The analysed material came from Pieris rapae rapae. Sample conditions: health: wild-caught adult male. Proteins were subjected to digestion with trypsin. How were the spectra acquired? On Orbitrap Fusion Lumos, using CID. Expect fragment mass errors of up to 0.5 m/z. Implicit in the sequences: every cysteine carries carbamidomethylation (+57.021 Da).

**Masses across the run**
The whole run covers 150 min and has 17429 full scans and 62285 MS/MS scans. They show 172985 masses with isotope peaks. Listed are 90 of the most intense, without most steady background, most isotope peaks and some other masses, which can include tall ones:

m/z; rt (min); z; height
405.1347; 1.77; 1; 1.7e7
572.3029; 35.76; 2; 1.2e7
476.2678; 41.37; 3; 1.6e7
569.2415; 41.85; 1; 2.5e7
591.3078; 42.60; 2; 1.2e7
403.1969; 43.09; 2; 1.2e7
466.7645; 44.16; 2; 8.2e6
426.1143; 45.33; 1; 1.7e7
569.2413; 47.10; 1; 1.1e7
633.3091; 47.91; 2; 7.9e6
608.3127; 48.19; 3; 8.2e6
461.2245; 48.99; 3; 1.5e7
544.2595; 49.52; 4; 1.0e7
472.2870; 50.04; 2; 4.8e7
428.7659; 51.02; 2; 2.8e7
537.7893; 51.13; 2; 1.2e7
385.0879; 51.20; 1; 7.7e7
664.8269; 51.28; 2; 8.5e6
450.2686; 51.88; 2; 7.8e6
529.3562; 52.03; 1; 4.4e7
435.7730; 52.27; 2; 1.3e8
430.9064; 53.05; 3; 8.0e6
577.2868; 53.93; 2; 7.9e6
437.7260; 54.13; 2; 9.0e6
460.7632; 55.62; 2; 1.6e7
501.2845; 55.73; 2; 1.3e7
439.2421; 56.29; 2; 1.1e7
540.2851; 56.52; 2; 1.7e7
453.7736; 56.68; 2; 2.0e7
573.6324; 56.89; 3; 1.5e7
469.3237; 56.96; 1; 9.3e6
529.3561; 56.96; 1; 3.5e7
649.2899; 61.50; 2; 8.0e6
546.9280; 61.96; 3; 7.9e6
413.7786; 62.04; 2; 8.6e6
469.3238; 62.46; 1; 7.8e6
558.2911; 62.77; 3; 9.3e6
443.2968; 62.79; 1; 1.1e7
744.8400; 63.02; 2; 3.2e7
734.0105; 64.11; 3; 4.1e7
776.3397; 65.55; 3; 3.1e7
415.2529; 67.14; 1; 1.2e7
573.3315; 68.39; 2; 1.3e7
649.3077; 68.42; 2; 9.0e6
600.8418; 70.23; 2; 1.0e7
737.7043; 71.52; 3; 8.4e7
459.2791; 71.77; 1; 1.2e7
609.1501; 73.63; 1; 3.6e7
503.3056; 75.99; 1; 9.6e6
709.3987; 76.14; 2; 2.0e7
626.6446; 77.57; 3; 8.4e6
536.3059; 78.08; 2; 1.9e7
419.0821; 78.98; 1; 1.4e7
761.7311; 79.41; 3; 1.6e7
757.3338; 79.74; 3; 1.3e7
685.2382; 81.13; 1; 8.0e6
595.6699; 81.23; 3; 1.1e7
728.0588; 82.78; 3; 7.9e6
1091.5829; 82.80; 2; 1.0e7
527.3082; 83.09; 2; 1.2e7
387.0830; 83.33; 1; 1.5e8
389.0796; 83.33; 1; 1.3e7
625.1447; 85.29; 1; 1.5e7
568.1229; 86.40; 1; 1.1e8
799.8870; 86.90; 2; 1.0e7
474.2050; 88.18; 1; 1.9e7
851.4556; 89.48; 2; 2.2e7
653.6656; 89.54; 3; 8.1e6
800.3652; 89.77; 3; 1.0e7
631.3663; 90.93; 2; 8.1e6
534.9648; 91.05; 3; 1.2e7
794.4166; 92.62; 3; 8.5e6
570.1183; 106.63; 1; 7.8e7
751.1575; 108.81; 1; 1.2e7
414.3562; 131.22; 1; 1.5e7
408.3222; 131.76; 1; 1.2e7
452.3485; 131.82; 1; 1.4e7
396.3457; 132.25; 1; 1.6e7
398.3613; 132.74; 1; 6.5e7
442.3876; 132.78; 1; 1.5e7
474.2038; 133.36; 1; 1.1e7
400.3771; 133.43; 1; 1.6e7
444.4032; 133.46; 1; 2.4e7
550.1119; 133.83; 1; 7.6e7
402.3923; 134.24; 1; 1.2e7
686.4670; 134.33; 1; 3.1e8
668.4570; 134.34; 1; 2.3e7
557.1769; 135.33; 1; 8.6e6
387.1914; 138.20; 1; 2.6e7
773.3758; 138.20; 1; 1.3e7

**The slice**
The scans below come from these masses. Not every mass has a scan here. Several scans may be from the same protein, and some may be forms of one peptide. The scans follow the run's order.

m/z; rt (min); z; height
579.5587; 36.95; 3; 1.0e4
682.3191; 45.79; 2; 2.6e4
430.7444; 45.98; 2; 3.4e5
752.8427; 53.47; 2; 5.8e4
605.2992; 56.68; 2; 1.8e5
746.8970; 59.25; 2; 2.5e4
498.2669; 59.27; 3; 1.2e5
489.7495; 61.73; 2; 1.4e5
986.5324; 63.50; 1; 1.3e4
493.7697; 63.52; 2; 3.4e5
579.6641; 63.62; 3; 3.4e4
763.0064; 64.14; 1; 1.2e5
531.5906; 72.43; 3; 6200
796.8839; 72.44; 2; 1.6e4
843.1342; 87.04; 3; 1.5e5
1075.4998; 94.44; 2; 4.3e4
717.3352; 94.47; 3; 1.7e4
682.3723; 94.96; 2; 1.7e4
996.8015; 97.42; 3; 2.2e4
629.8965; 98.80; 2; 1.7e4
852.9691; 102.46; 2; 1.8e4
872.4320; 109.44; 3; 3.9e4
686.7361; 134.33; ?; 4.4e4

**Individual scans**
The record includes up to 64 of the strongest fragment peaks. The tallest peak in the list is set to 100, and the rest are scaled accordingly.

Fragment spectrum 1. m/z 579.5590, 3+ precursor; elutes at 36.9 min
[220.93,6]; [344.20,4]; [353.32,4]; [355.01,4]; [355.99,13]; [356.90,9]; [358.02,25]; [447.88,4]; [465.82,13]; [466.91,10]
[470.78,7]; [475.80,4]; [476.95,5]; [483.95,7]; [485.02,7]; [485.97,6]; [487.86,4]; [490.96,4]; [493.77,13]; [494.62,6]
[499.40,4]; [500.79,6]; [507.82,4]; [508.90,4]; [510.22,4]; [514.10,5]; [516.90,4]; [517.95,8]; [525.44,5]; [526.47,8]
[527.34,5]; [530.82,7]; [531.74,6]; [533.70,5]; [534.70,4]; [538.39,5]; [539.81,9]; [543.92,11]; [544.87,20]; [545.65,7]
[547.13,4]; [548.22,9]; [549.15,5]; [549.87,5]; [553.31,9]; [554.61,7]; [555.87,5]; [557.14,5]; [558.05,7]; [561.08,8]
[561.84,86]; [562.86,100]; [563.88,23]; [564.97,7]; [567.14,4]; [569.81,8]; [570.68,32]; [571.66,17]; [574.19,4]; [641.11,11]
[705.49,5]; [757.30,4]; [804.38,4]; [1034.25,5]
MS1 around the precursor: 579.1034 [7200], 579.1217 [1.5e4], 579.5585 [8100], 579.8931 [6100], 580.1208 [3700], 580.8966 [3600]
Suggested sequence: unassigned

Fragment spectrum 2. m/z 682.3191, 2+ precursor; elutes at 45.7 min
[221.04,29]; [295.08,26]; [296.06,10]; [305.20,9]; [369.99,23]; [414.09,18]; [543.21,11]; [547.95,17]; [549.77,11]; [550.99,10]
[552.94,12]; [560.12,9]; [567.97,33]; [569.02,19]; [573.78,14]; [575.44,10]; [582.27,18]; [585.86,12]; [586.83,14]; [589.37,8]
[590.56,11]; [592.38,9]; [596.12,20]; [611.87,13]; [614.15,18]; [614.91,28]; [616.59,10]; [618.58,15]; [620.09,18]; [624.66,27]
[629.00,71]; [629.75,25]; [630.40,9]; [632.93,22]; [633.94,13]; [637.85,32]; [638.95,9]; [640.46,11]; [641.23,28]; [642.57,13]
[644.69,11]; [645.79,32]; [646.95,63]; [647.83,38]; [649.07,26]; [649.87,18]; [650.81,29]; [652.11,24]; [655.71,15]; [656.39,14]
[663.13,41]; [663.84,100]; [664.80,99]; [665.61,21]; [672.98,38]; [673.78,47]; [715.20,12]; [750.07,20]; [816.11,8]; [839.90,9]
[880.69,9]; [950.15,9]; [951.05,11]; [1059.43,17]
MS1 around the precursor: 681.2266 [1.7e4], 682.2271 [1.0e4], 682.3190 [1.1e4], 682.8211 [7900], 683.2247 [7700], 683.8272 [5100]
Suggested sequence: AGATIEATTNESQA
Estimated probability: 90%
Source protein: CSD domain-containing protein (PIBRA_LOCUS13956, A0A9P0TYZ0, Pieris brassicae)
Interpreted peaks:
305.20,y3+
414.09,b5+
543.21,b6+
614.15,b7+
673.78,parent-H2O++
715.20,b8+
1059.43,b11+

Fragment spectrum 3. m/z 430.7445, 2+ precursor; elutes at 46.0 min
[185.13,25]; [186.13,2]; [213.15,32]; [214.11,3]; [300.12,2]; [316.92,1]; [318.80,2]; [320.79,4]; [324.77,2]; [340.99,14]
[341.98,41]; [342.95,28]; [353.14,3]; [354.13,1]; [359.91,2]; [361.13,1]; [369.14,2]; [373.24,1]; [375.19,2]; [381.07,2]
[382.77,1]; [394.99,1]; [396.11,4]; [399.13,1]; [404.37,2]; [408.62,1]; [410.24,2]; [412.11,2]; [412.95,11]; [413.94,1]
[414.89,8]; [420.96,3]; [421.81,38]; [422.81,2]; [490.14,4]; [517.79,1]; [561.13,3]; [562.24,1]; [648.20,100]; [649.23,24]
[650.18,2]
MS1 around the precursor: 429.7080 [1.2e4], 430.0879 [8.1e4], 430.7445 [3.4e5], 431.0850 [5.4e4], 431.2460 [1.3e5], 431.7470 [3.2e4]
Suggested sequence: VISADSLR
Estimated probability: 95%
Source protein: Sugar phosphate phosphatase (PIBRA_LOCUS8727, A0A9P0XEX0, Pieris brassicae)
Interpreted peaks:
185.13,a2+
213.15,b2+
300.12,b3+
353.14,b4-H2O+
381.07,y7++
421.81,parent-H2O++
490.14,y4+
561.13,y5+
562.24,y5+ isotope
648.20,y6+
649.23,y6+ isotope

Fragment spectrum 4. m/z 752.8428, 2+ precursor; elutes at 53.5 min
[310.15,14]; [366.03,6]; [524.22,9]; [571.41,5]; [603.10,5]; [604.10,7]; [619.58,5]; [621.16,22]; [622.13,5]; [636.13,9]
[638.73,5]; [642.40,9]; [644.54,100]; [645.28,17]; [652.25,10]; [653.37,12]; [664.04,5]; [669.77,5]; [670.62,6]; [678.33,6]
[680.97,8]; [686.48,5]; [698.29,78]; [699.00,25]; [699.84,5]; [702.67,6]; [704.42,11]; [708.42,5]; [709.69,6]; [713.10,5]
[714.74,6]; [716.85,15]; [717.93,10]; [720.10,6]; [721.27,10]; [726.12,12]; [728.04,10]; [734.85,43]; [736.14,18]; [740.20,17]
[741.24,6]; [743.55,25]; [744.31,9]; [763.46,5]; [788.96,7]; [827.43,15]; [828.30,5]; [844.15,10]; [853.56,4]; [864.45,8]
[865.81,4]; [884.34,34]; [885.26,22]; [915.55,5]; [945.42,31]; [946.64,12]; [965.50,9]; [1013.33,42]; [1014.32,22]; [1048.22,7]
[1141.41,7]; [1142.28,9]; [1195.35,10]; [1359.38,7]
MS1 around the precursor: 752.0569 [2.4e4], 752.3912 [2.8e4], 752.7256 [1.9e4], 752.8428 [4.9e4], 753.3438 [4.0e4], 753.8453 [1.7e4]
Suggested sequence: TDFQEGSSETLYK
Estimated probability: 99%
Source protein: Persulfide dioxygenase ETHE1, mitochondrial (PIBRA_LOCUS1898, A0A9P0T5U3, Pieris brassicae)
Interpreted peaks:
310.15,y2+
524.22,y4+
571.41,y10++
603.10,b5-H2O+
604.10,b5-NH3+
621.16,b5+
622.13,b5+ isotope
644.54,y11++
653.37,y5+
678.33,b6+
740.20,y6+
741.24,y6+ isotope
743.55,parent-H2O++
827.43,y7+
828.30,y7+ isotope
884.34,y8+
885.26,y8+ isotope
1013.33,y9+
1014.32,y9+ isotope
1141.41,y10+
1195.35,b11+

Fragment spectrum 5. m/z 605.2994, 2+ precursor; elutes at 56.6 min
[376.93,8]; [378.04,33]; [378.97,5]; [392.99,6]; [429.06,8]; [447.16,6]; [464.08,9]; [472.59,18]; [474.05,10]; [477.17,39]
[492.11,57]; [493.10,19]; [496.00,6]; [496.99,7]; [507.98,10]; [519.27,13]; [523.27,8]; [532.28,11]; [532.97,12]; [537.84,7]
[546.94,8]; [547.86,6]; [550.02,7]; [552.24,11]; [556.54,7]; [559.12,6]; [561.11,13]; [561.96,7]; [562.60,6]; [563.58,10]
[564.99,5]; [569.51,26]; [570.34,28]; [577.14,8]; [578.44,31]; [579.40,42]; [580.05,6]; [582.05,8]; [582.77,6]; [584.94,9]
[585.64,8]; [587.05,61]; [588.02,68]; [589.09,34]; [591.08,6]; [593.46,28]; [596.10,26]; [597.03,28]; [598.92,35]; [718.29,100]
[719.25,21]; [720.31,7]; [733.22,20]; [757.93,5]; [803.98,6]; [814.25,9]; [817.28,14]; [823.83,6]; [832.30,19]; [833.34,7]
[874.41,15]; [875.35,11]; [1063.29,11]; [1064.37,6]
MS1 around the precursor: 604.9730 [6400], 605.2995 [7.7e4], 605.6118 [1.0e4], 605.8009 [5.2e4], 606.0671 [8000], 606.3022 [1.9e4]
Suggested sequence: GDYGVIQVCAK
Estimated probability: 99%
Source protein: a variant or close relative of Sugar phosphate phosphatase (PIBRA_LOCUS8727, A0A9P0XEX0, Pieris brassicae)
Interpreted peaks:
378.04,y3+
378.97,y3+ isotope
392.99,b4+
464.08,a5+
474.05,b5-H2O+
477.17,y4+
492.11,b5+
493.10,b5+ isotope
519.27,y9++
596.10,parent-H2O++
718.29,y6+
719.25,y6+ isotope
733.22,b7+
814.25,b8-H2O+
817.28,y7+
832.30,b8+
833.34,b8+ isotope
874.41,y8+
875.35,y8+ isotope
1063.29,b10+
1064.37,b10+ isotope

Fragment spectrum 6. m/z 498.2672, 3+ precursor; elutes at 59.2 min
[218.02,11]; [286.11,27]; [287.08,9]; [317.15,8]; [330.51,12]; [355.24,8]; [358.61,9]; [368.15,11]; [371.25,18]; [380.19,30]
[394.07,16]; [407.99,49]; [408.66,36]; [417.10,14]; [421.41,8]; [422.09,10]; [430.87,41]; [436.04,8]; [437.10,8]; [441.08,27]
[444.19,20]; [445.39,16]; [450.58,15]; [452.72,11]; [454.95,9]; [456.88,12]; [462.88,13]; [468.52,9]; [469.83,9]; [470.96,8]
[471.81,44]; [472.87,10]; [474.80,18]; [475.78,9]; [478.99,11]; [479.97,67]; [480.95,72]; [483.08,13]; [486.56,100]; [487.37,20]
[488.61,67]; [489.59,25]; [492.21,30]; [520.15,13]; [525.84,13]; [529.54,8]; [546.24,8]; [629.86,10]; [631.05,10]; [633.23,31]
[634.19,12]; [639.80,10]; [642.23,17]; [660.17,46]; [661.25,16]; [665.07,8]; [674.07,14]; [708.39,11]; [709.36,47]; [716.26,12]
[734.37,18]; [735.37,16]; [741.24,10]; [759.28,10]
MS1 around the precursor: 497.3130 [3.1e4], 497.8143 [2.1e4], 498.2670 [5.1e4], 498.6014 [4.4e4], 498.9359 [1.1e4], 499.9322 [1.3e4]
Suggested sequence: KYDLLTVDTPEAK
Estimated probability: 99%
Source protein: Sugar phosphate phosphatase (PIBRA_LOCUS8727, A0A9P0XEX0, Pieris brassicae)
Interpreted peaks:
218.02,y2+
317.15,b5++
330.51,y6++
380.19,y7++
417.10,b7++
430.87,y8++
444.19,y4+
474.80,b8++
492.21,parent-H2O+++
520.15,b4+
633.23,b5+
634.19,b5+ isotope
660.17,y6+
661.25,y6+ isotope
674.07,b12++ or y12-H2O++
734.37,b6+
759.28,y7+

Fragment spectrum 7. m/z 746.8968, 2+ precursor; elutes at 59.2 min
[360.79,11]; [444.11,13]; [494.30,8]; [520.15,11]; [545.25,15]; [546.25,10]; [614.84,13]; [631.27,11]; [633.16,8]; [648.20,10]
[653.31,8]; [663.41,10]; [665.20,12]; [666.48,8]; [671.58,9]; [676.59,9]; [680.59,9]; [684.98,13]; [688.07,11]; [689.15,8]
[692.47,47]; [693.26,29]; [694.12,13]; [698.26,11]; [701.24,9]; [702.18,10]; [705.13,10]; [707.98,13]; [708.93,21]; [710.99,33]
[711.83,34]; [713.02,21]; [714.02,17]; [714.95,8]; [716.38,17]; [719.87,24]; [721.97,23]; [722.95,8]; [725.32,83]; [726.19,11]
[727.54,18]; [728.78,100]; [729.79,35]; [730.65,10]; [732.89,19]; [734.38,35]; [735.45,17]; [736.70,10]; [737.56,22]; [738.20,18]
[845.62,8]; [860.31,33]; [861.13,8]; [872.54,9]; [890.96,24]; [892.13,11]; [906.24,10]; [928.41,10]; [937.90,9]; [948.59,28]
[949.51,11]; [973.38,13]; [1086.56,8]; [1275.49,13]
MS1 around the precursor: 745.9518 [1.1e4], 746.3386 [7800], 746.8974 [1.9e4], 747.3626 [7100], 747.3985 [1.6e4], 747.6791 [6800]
The same neutral mass as scan 6, at another charge and at about the same time. Recurring here: scan 6's b4+, b5+, b6+ and y4+.
Suggested sequence: KYDLLTVDTPEAK
Estimated probability: 90%
Source protein: Sugar phosphate phosphatase (PIBRA_LOCUS8727, A0A9P0XEX0, Pieris brassicae)
Interpreted peaks:
444.11,y4+
520.15,b4+
545.25,y5+
633.16,b5+
716.38,b6-H2O+
734.38,b6+
735.45,b6+ isotope
860.31,y8+
861.13,y8+ isotope
948.59,b8+
949.51,b8+ isotope
973.38,y9+
1086.56,y10+
1275.49,b11+

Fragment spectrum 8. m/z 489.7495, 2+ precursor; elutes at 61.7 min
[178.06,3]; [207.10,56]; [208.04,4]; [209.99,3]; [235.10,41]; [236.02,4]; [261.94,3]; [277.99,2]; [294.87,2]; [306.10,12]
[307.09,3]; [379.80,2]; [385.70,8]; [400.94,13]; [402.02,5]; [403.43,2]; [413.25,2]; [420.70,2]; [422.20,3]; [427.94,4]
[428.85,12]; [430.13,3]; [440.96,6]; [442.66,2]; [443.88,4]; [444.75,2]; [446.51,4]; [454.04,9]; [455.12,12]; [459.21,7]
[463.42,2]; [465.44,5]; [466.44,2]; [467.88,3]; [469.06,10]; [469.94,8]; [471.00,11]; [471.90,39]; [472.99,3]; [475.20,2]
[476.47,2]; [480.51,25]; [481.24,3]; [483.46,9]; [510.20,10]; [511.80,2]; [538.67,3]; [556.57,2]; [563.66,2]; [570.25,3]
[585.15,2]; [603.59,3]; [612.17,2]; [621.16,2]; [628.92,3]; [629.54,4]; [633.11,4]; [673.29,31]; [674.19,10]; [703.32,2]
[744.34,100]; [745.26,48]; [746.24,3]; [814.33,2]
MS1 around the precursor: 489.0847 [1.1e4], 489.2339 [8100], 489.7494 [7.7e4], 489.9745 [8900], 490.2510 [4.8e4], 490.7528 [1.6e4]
Suggested sequence: SFAYYSLK
Estimated probability: 90%
Source protein: Sugar phosphate phosphatase (PIBRA_LOCUS8727, A0A9P0XEX0, Pieris brassicae)
Interpreted peaks:
207.10,a2+
235.10,b2+
306.10,b3+
469.06,b4+
480.51,parent-H2O++
510.20,y4+
673.29,y5+
674.19,y5+ isotope
744.34,y6+
745.26,y6+ isotope
814.33,b7-H2O+

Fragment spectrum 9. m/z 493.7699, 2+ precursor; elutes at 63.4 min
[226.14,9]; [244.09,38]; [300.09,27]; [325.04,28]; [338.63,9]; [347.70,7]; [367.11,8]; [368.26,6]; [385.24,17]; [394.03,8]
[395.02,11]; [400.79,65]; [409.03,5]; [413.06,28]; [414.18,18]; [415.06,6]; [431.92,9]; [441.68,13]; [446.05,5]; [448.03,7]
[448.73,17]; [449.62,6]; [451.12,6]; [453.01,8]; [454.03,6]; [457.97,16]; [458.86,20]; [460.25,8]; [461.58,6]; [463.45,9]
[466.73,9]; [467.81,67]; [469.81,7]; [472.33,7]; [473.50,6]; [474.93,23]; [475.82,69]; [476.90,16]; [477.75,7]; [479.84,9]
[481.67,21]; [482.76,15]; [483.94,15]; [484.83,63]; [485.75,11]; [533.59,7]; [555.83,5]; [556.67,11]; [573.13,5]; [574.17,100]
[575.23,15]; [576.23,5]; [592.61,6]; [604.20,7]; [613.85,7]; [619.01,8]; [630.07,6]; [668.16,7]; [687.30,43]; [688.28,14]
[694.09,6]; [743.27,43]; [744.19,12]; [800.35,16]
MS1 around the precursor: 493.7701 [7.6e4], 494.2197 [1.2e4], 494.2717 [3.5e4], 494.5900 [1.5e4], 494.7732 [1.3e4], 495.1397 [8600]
Suggested sequence: ADLICGLPK
Estimated probability: 99%
Source protein: Sugar phosphate phosphatase (PIBRA_LOCUS8727, A0A9P0XEX0, Pieris brassicae)
Interpreted peaks:
226.14,y2-H2O+
244.09,y2+
300.09,b3+
400.79,y7++
413.06,b4+
414.18,y4+
415.06,y4+ isotope
484.83,parent-H2O++
573.13,b5+
574.17,y5+
575.23,y5+ isotope
630.07,b6+
687.30,y6+
688.28,y6+ isotope
743.27,b7+
744.19,b7+ isotope
800.35,y7+

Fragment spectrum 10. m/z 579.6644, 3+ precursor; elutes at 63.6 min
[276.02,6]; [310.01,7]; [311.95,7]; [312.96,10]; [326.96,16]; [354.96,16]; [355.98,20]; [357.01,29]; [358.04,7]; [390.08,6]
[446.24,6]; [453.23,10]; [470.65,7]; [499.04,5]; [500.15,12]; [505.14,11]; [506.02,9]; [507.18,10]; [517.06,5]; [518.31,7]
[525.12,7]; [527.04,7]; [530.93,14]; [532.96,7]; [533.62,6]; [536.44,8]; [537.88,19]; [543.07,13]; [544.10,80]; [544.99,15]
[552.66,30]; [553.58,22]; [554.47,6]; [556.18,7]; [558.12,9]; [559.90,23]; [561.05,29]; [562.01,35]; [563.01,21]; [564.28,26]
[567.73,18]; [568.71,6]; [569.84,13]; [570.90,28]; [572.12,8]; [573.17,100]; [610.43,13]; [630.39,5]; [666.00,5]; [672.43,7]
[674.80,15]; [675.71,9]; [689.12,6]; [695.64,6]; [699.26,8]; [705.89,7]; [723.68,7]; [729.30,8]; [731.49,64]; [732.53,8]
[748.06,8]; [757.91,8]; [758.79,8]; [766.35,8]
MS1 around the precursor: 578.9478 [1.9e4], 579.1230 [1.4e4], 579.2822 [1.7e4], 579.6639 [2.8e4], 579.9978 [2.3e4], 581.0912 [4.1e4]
Suggested sequence: FKIETTTNLKDVLSK
Estimated probability: 80%
Also possible: anything else - 20%
Source protein: Serpin domain-containing protein (PIBRA_LOCUS3742, A0A9P0X920, Pieris brassicae), if the peptide is right
Interpreted peaks:
276.02,b2+
446.24,y4+
518.31,b4+
559.90,y10++
610.43,y11++
672.43,y6-NH3+
674.80,y12++
731.49,y13++

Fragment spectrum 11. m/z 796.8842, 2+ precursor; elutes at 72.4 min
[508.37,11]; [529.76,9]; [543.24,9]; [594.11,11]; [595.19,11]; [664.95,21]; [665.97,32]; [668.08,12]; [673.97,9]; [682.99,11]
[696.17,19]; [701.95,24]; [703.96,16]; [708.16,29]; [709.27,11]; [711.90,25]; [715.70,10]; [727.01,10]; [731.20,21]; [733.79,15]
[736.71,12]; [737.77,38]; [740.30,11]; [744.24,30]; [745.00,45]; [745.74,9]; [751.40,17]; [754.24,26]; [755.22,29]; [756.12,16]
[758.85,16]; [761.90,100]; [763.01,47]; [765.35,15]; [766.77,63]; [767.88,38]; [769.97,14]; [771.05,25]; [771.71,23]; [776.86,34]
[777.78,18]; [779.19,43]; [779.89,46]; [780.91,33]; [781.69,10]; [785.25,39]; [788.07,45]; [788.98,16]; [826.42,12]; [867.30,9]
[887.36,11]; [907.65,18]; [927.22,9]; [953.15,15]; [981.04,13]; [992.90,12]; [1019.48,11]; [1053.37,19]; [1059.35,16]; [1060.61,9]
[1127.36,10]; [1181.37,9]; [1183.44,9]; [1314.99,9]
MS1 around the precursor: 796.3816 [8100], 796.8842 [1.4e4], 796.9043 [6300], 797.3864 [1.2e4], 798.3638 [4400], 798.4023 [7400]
Suggested sequence: NPSIQWICGAYQR
Estimated probability: 90%
Source protein: Uncharacterized protein (PIBRA_LOCUS4587, A0A9P0T9X8, Pieris brassicae)
Interpreted peaks:
594.11,y5+
754.24,y6+
788.07,parent-H2O++
867.30,y7+
1053.37,y8+
1127.36,b10+
1181.37,y9+

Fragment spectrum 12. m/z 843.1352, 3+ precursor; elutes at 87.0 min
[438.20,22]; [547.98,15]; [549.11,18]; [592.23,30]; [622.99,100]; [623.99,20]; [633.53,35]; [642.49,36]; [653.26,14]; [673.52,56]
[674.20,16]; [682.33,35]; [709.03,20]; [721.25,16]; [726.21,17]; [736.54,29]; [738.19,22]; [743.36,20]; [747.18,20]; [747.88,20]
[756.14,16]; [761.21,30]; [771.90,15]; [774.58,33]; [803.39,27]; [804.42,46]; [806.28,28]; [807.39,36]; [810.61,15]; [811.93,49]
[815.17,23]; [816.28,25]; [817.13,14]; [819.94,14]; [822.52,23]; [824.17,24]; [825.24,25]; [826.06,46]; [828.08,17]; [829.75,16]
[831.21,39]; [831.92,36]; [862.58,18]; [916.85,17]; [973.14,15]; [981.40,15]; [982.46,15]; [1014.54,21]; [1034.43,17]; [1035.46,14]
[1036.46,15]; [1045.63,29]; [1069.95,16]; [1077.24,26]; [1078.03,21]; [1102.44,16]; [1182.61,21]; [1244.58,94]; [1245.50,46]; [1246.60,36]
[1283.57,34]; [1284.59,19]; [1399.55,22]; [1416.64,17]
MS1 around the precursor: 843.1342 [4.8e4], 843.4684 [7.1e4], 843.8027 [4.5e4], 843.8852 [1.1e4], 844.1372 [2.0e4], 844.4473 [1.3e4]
Suggested sequence: VEKPSPFLNVATPINLQLQGSFK
Estimated probability: 90%
Source protein: Sugar phosphate phosphatase (PIBRA_LOCUS8727, A0A9P0XEX0, Pieris brassicae)
Interpreted peaks:
438.20,y4+
549.11,y5-NH3+
592.23,b11++
622.99,y11++
642.49,b12++
673.52,y12++
709.03,y13++
804.42,b15++
807.39,y7+
981.40,b18++
1034.43,y9+
1035.46,y9+ isotope
1036.46,b19-H2O++
1045.63,b19++
1182.61,b11+
1244.58,y11+
1245.50,y11+ isotope
1283.57,b12+
1284.59,b12+ isotope
1416.64,y13+

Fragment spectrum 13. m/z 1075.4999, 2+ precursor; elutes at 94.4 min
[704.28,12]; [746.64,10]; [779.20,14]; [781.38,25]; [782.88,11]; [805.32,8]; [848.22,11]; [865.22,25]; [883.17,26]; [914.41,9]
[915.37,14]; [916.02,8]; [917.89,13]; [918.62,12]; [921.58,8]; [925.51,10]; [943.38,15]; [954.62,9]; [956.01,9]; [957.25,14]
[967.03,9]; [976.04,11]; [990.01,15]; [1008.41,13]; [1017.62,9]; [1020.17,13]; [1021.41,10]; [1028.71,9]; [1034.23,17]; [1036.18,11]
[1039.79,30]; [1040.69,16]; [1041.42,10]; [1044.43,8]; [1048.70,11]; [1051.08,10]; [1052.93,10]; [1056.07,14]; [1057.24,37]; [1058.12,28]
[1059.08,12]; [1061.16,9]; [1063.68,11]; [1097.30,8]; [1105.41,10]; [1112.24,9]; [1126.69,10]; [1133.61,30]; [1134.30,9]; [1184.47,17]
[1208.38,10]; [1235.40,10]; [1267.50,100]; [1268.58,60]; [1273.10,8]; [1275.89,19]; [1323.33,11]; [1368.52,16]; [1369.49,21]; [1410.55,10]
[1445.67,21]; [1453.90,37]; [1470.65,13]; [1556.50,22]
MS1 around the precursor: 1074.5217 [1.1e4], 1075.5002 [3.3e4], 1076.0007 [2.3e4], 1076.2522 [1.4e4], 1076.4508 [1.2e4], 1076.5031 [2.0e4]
Suggested sequence: DAEDYSTTPEFIYGGPFIK
Estimated probability: 90%
Source protein: Sugar phosphate phosphatase (PIBRA_LOCUS8727, A0A9P0XEX0, Pieris brassicae)
Interpreted peaks:
781.38,y7+
865.22,b8-H2O+
883.17,b8+
917.89,y16++
1041.42,y9+
1267.50,y11+
1268.58,y11+ isotope
1368.52,y12+
1369.49,b12+
1556.50,y14+

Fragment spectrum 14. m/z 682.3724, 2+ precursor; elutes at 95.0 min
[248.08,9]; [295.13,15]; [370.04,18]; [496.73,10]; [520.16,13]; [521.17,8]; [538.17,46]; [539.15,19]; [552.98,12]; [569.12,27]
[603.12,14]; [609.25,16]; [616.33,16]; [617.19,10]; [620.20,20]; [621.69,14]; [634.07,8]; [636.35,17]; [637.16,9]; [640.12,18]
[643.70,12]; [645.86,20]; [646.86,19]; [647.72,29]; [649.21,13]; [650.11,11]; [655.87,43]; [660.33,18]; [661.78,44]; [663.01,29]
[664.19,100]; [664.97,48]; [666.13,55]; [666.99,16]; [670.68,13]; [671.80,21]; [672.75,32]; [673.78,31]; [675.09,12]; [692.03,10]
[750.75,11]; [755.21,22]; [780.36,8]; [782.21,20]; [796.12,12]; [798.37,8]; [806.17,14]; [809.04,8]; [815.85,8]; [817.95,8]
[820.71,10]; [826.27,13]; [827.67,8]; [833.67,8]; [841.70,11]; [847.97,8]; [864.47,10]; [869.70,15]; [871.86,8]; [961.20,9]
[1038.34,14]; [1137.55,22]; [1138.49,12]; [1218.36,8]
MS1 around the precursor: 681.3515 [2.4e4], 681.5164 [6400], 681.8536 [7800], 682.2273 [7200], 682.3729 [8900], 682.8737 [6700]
Suggested sequence: LIVENWAPFFK
Estimated probability: 90%
Source protein: Cilia- and flagella-associated protein 299 (PIBRA_LOCUS794, A0A9P0WYM7, Pieris brassicae)
Interpreted peaks:
520.16,y4-H2O+ or y8++
538.17,y4+
539.15,y4+ isotope
569.12,b5+ or y9++
609.25,y5+
755.21,b6+
798.37,a7+
826.27,b7+
1038.34,y8+
1137.55,y9+
1138.49,y9+ isotope

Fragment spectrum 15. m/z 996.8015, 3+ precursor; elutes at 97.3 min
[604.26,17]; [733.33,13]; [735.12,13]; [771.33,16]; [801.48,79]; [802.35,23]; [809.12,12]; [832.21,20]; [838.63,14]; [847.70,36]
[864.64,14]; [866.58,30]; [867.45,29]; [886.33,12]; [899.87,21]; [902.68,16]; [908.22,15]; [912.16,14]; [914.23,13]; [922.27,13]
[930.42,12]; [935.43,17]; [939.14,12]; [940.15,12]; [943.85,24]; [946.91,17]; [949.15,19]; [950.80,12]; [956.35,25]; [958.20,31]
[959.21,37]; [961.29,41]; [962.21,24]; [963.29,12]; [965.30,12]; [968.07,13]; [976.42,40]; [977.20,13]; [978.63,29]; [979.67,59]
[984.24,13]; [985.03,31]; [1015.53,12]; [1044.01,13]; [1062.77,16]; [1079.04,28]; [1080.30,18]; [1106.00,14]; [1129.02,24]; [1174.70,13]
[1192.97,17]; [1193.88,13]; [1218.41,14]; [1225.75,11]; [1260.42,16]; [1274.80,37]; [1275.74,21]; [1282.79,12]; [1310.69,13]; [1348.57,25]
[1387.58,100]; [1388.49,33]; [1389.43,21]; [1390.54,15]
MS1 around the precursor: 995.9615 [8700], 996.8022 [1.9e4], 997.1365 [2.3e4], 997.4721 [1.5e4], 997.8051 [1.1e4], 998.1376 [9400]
Suggested sequence: SILYNAVHCTDLPEDGELEVEYFFK
Estimated probability: 90%
Source protein: DM10 domain-containing protein (PIBRA_LOCUS7789, A0A9P0TF75, Pieris brassicae)
Interpreted peaks:
604.26,y4+
733.33,y5+
801.48,y13++
832.21,y6+
958.20,b17++
961.29,y7+
962.21,y7+ isotope
1079.04,b19++
1192.97,b21++
1260.42,y10+
1274.80,b22++
1387.58,b12+
1388.49,b12+ isotope

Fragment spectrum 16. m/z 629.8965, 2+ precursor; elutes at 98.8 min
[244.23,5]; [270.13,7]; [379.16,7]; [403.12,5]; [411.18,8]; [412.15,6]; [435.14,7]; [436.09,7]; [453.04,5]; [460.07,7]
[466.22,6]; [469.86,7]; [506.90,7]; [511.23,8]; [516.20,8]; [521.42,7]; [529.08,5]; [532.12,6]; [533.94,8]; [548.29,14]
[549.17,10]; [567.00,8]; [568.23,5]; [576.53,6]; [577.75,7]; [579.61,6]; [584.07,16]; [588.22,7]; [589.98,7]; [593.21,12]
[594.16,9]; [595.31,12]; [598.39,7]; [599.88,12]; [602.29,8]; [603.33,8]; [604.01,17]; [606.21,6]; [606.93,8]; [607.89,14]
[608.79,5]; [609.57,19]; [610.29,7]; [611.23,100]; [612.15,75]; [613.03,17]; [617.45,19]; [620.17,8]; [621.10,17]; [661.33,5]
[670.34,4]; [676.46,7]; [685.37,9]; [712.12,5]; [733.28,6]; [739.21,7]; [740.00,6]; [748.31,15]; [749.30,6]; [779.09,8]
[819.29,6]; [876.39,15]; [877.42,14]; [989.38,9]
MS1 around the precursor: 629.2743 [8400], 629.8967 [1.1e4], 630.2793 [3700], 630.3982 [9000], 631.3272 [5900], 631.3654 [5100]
Suggested sequence: VGILQSIIFIR
Estimated probability: 90%
Source protein: Cilia- and flagella-associated protein 299 (PIBRA_LOCUS794, A0A9P0WYM7, Pieris brassicae)
Interpreted peaks:
435.14,y3+
511.23,b5+
548.29,y4+
598.39,b6+
621.10,parent-H2O++
661.33,y5+
748.31,y6+
749.30,y6+ isotope
876.39,y7+
989.38,y8+

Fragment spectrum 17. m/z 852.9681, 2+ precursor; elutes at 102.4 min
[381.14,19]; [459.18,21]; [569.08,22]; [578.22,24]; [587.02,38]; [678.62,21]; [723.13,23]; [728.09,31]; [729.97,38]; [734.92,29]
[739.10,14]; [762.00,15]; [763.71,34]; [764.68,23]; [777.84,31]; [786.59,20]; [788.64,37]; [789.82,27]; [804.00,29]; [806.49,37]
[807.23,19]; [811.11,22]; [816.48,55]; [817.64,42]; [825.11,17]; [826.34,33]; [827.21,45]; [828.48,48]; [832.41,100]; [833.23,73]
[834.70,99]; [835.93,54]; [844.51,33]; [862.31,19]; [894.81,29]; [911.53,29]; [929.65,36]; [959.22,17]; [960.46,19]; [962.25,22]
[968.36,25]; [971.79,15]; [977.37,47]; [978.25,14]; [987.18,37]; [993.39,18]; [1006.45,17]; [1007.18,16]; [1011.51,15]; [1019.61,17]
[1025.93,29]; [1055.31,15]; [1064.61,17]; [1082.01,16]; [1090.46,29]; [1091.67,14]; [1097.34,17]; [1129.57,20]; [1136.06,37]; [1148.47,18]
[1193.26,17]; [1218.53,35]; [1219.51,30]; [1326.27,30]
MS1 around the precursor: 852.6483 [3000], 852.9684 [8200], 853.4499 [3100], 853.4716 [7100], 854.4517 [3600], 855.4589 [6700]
Suggested sequence: LEMLQIGNVVNIFSK
Estimated probability: 90%
Source protein: DM10 domain-containing protein (PIBRA_LOCUS7789, A0A9P0TF75, Pieris brassicae)
Interpreted peaks:
381.14,y3+
459.18,a4+
806.49,y7+
977.37,y9+
978.25,y9+ isotope
1090.46,y10+
1097.34,b10+
1218.53,y11+
1219.51,y11+ isotope

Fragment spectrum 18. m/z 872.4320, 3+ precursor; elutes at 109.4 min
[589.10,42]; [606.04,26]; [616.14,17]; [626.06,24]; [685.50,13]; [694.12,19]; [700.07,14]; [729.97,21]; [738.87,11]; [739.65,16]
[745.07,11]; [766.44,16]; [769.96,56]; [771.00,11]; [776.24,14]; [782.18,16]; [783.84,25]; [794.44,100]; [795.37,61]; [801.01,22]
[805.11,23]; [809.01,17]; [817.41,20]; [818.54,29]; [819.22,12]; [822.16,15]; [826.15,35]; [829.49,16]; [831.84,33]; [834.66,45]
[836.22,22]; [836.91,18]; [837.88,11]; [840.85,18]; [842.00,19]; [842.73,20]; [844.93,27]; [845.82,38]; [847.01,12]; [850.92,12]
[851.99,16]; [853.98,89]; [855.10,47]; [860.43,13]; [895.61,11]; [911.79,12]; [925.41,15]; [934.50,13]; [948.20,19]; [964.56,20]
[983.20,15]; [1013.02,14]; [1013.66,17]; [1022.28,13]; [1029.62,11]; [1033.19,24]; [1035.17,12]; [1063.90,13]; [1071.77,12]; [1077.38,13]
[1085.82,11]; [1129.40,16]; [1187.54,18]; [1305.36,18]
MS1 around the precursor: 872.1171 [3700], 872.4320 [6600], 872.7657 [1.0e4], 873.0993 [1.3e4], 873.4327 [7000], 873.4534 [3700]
Suggested sequence: NWNPMTGFEPALQGFMPAPVAALR
Estimated probability: 90%
Source protein: Sugar phosphate phosphatase (PIBRA_LOCUS8727, A0A9P0XEX0, Pieris brassicae)
Interpreted peaks:
626.06,y6+ or b5-NH3+
769.96,y15++
776.24,y8-H2O+
794.44,y8+
795.37,y8+ isotope
801.01,b7+
834.66,y16++
845.82,b15++
925.41,y9+
948.20,b8+
1077.38,b9+
1129.40,y11+

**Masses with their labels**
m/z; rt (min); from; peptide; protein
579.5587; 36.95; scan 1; no label; -
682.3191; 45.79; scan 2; AGATIEATTNESQA; CSD domain-containing protein (A0A9P0TYZ0)
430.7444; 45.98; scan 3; VISADSLR; Sugar phosphate phosphatase (A0A9P0XEX0)
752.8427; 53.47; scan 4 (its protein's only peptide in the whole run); TDFQEGSSETLYK; Persulfide dioxygenase ETHE1, mitochondrial (A0A9P0T5U3) (rests on one peptide)
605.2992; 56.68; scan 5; GDYGVIQVCAK; a variant or close relative of Sugar phosphate phosphatase (A0A9P0XEX0)
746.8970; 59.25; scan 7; KYDLLTVDTPEAK; Sugar phosphate phosphatase (A0A9P0XEX0)
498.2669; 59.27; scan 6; KYDLLTVDTPEAK; Sugar phosphate phosphatase (A0A9P0XEX0)
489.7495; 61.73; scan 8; SFAYYSLK; Sugar phosphate phosphatase (A0A9P0XEX0)
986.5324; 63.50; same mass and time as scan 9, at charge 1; ADLICGLPK; Sugar phosphate phosphatase (A0A9P0XEX0)
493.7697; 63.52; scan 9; ADLICGLPK; Sugar phosphate phosphatase (A0A9P0XEX0)
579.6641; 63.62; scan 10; FKIETTTNLKDVLSK (uncertain); Serpin domain-containing protein (A0A9P0X920), if the peptide is right
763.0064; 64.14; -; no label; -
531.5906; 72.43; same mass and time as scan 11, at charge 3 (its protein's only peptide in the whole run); NPSIQWICGAYQR; Uncharacterized protein (A0A9P0T9X8) (rests on one peptide)
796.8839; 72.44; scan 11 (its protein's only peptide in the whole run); NPSIQWICGAYQR; Uncharacterized protein (A0A9P0T9X8) (rests on one peptide)
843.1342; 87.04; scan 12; VEKPSPFLNVATPINLQLQGSFK; Sugar phosphate phosphatase (A0A9P0XEX0)
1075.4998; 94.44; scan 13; DAEDYSTTPEFIYGGPFIK; Sugar phosphate phosphatase (A0A9P0XEX0)
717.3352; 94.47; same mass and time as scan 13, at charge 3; DAEDYSTTPEFIYGGPFIK; Sugar phosphate phosphatase (A0A9P0XEX0)
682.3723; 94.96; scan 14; LIVENWAPFFK; Cilia- and flagella-associated protein 299 (A0A9P0WYM7)
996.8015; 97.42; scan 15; SILYNAVHCTDLPEDGELEVEYFFK; DM10 domain-containing protein (A0A9P0TF75)
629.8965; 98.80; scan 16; VGILQSIIFIR; Cilia- and flagella-associated protein 299 (A0A9P0WYM7)
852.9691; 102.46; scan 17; LEMLQIGNVVNIFSK; DM10 domain-containing protein (A0A9P0TF75)
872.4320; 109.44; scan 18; NWNPMTGFEPALQGFMPAPVAALR; Sugar phosphate phosphatase (A0A9P0XEX0)
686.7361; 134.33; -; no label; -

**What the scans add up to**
- Scans 3, 5, 6, 7, 8, 9, 12, 13 and 18: 8 peptides of Sugar phosphate phosphatase (PIBRA_LOCUS8727, A0A9P0XEX0, Pieris brassicae) or of its close relatives.
- Scans 14 and 16: 2 peptides of Cilia- and flagella-associated protein 299 (PIBRA_LOCUS794, A0A9P0WYM7, Pieris brassicae). These scans cover residues 110-120 and 139-149 of its 236 residues.
- Scans 15 and 17: 2 peptides of DM10 domain-containing protein (PIBRA_LOCUS7789, A0A9P0TF75, Pieris brassicae). These scans cover residues 59-73 and 352-376 of its 381 residues.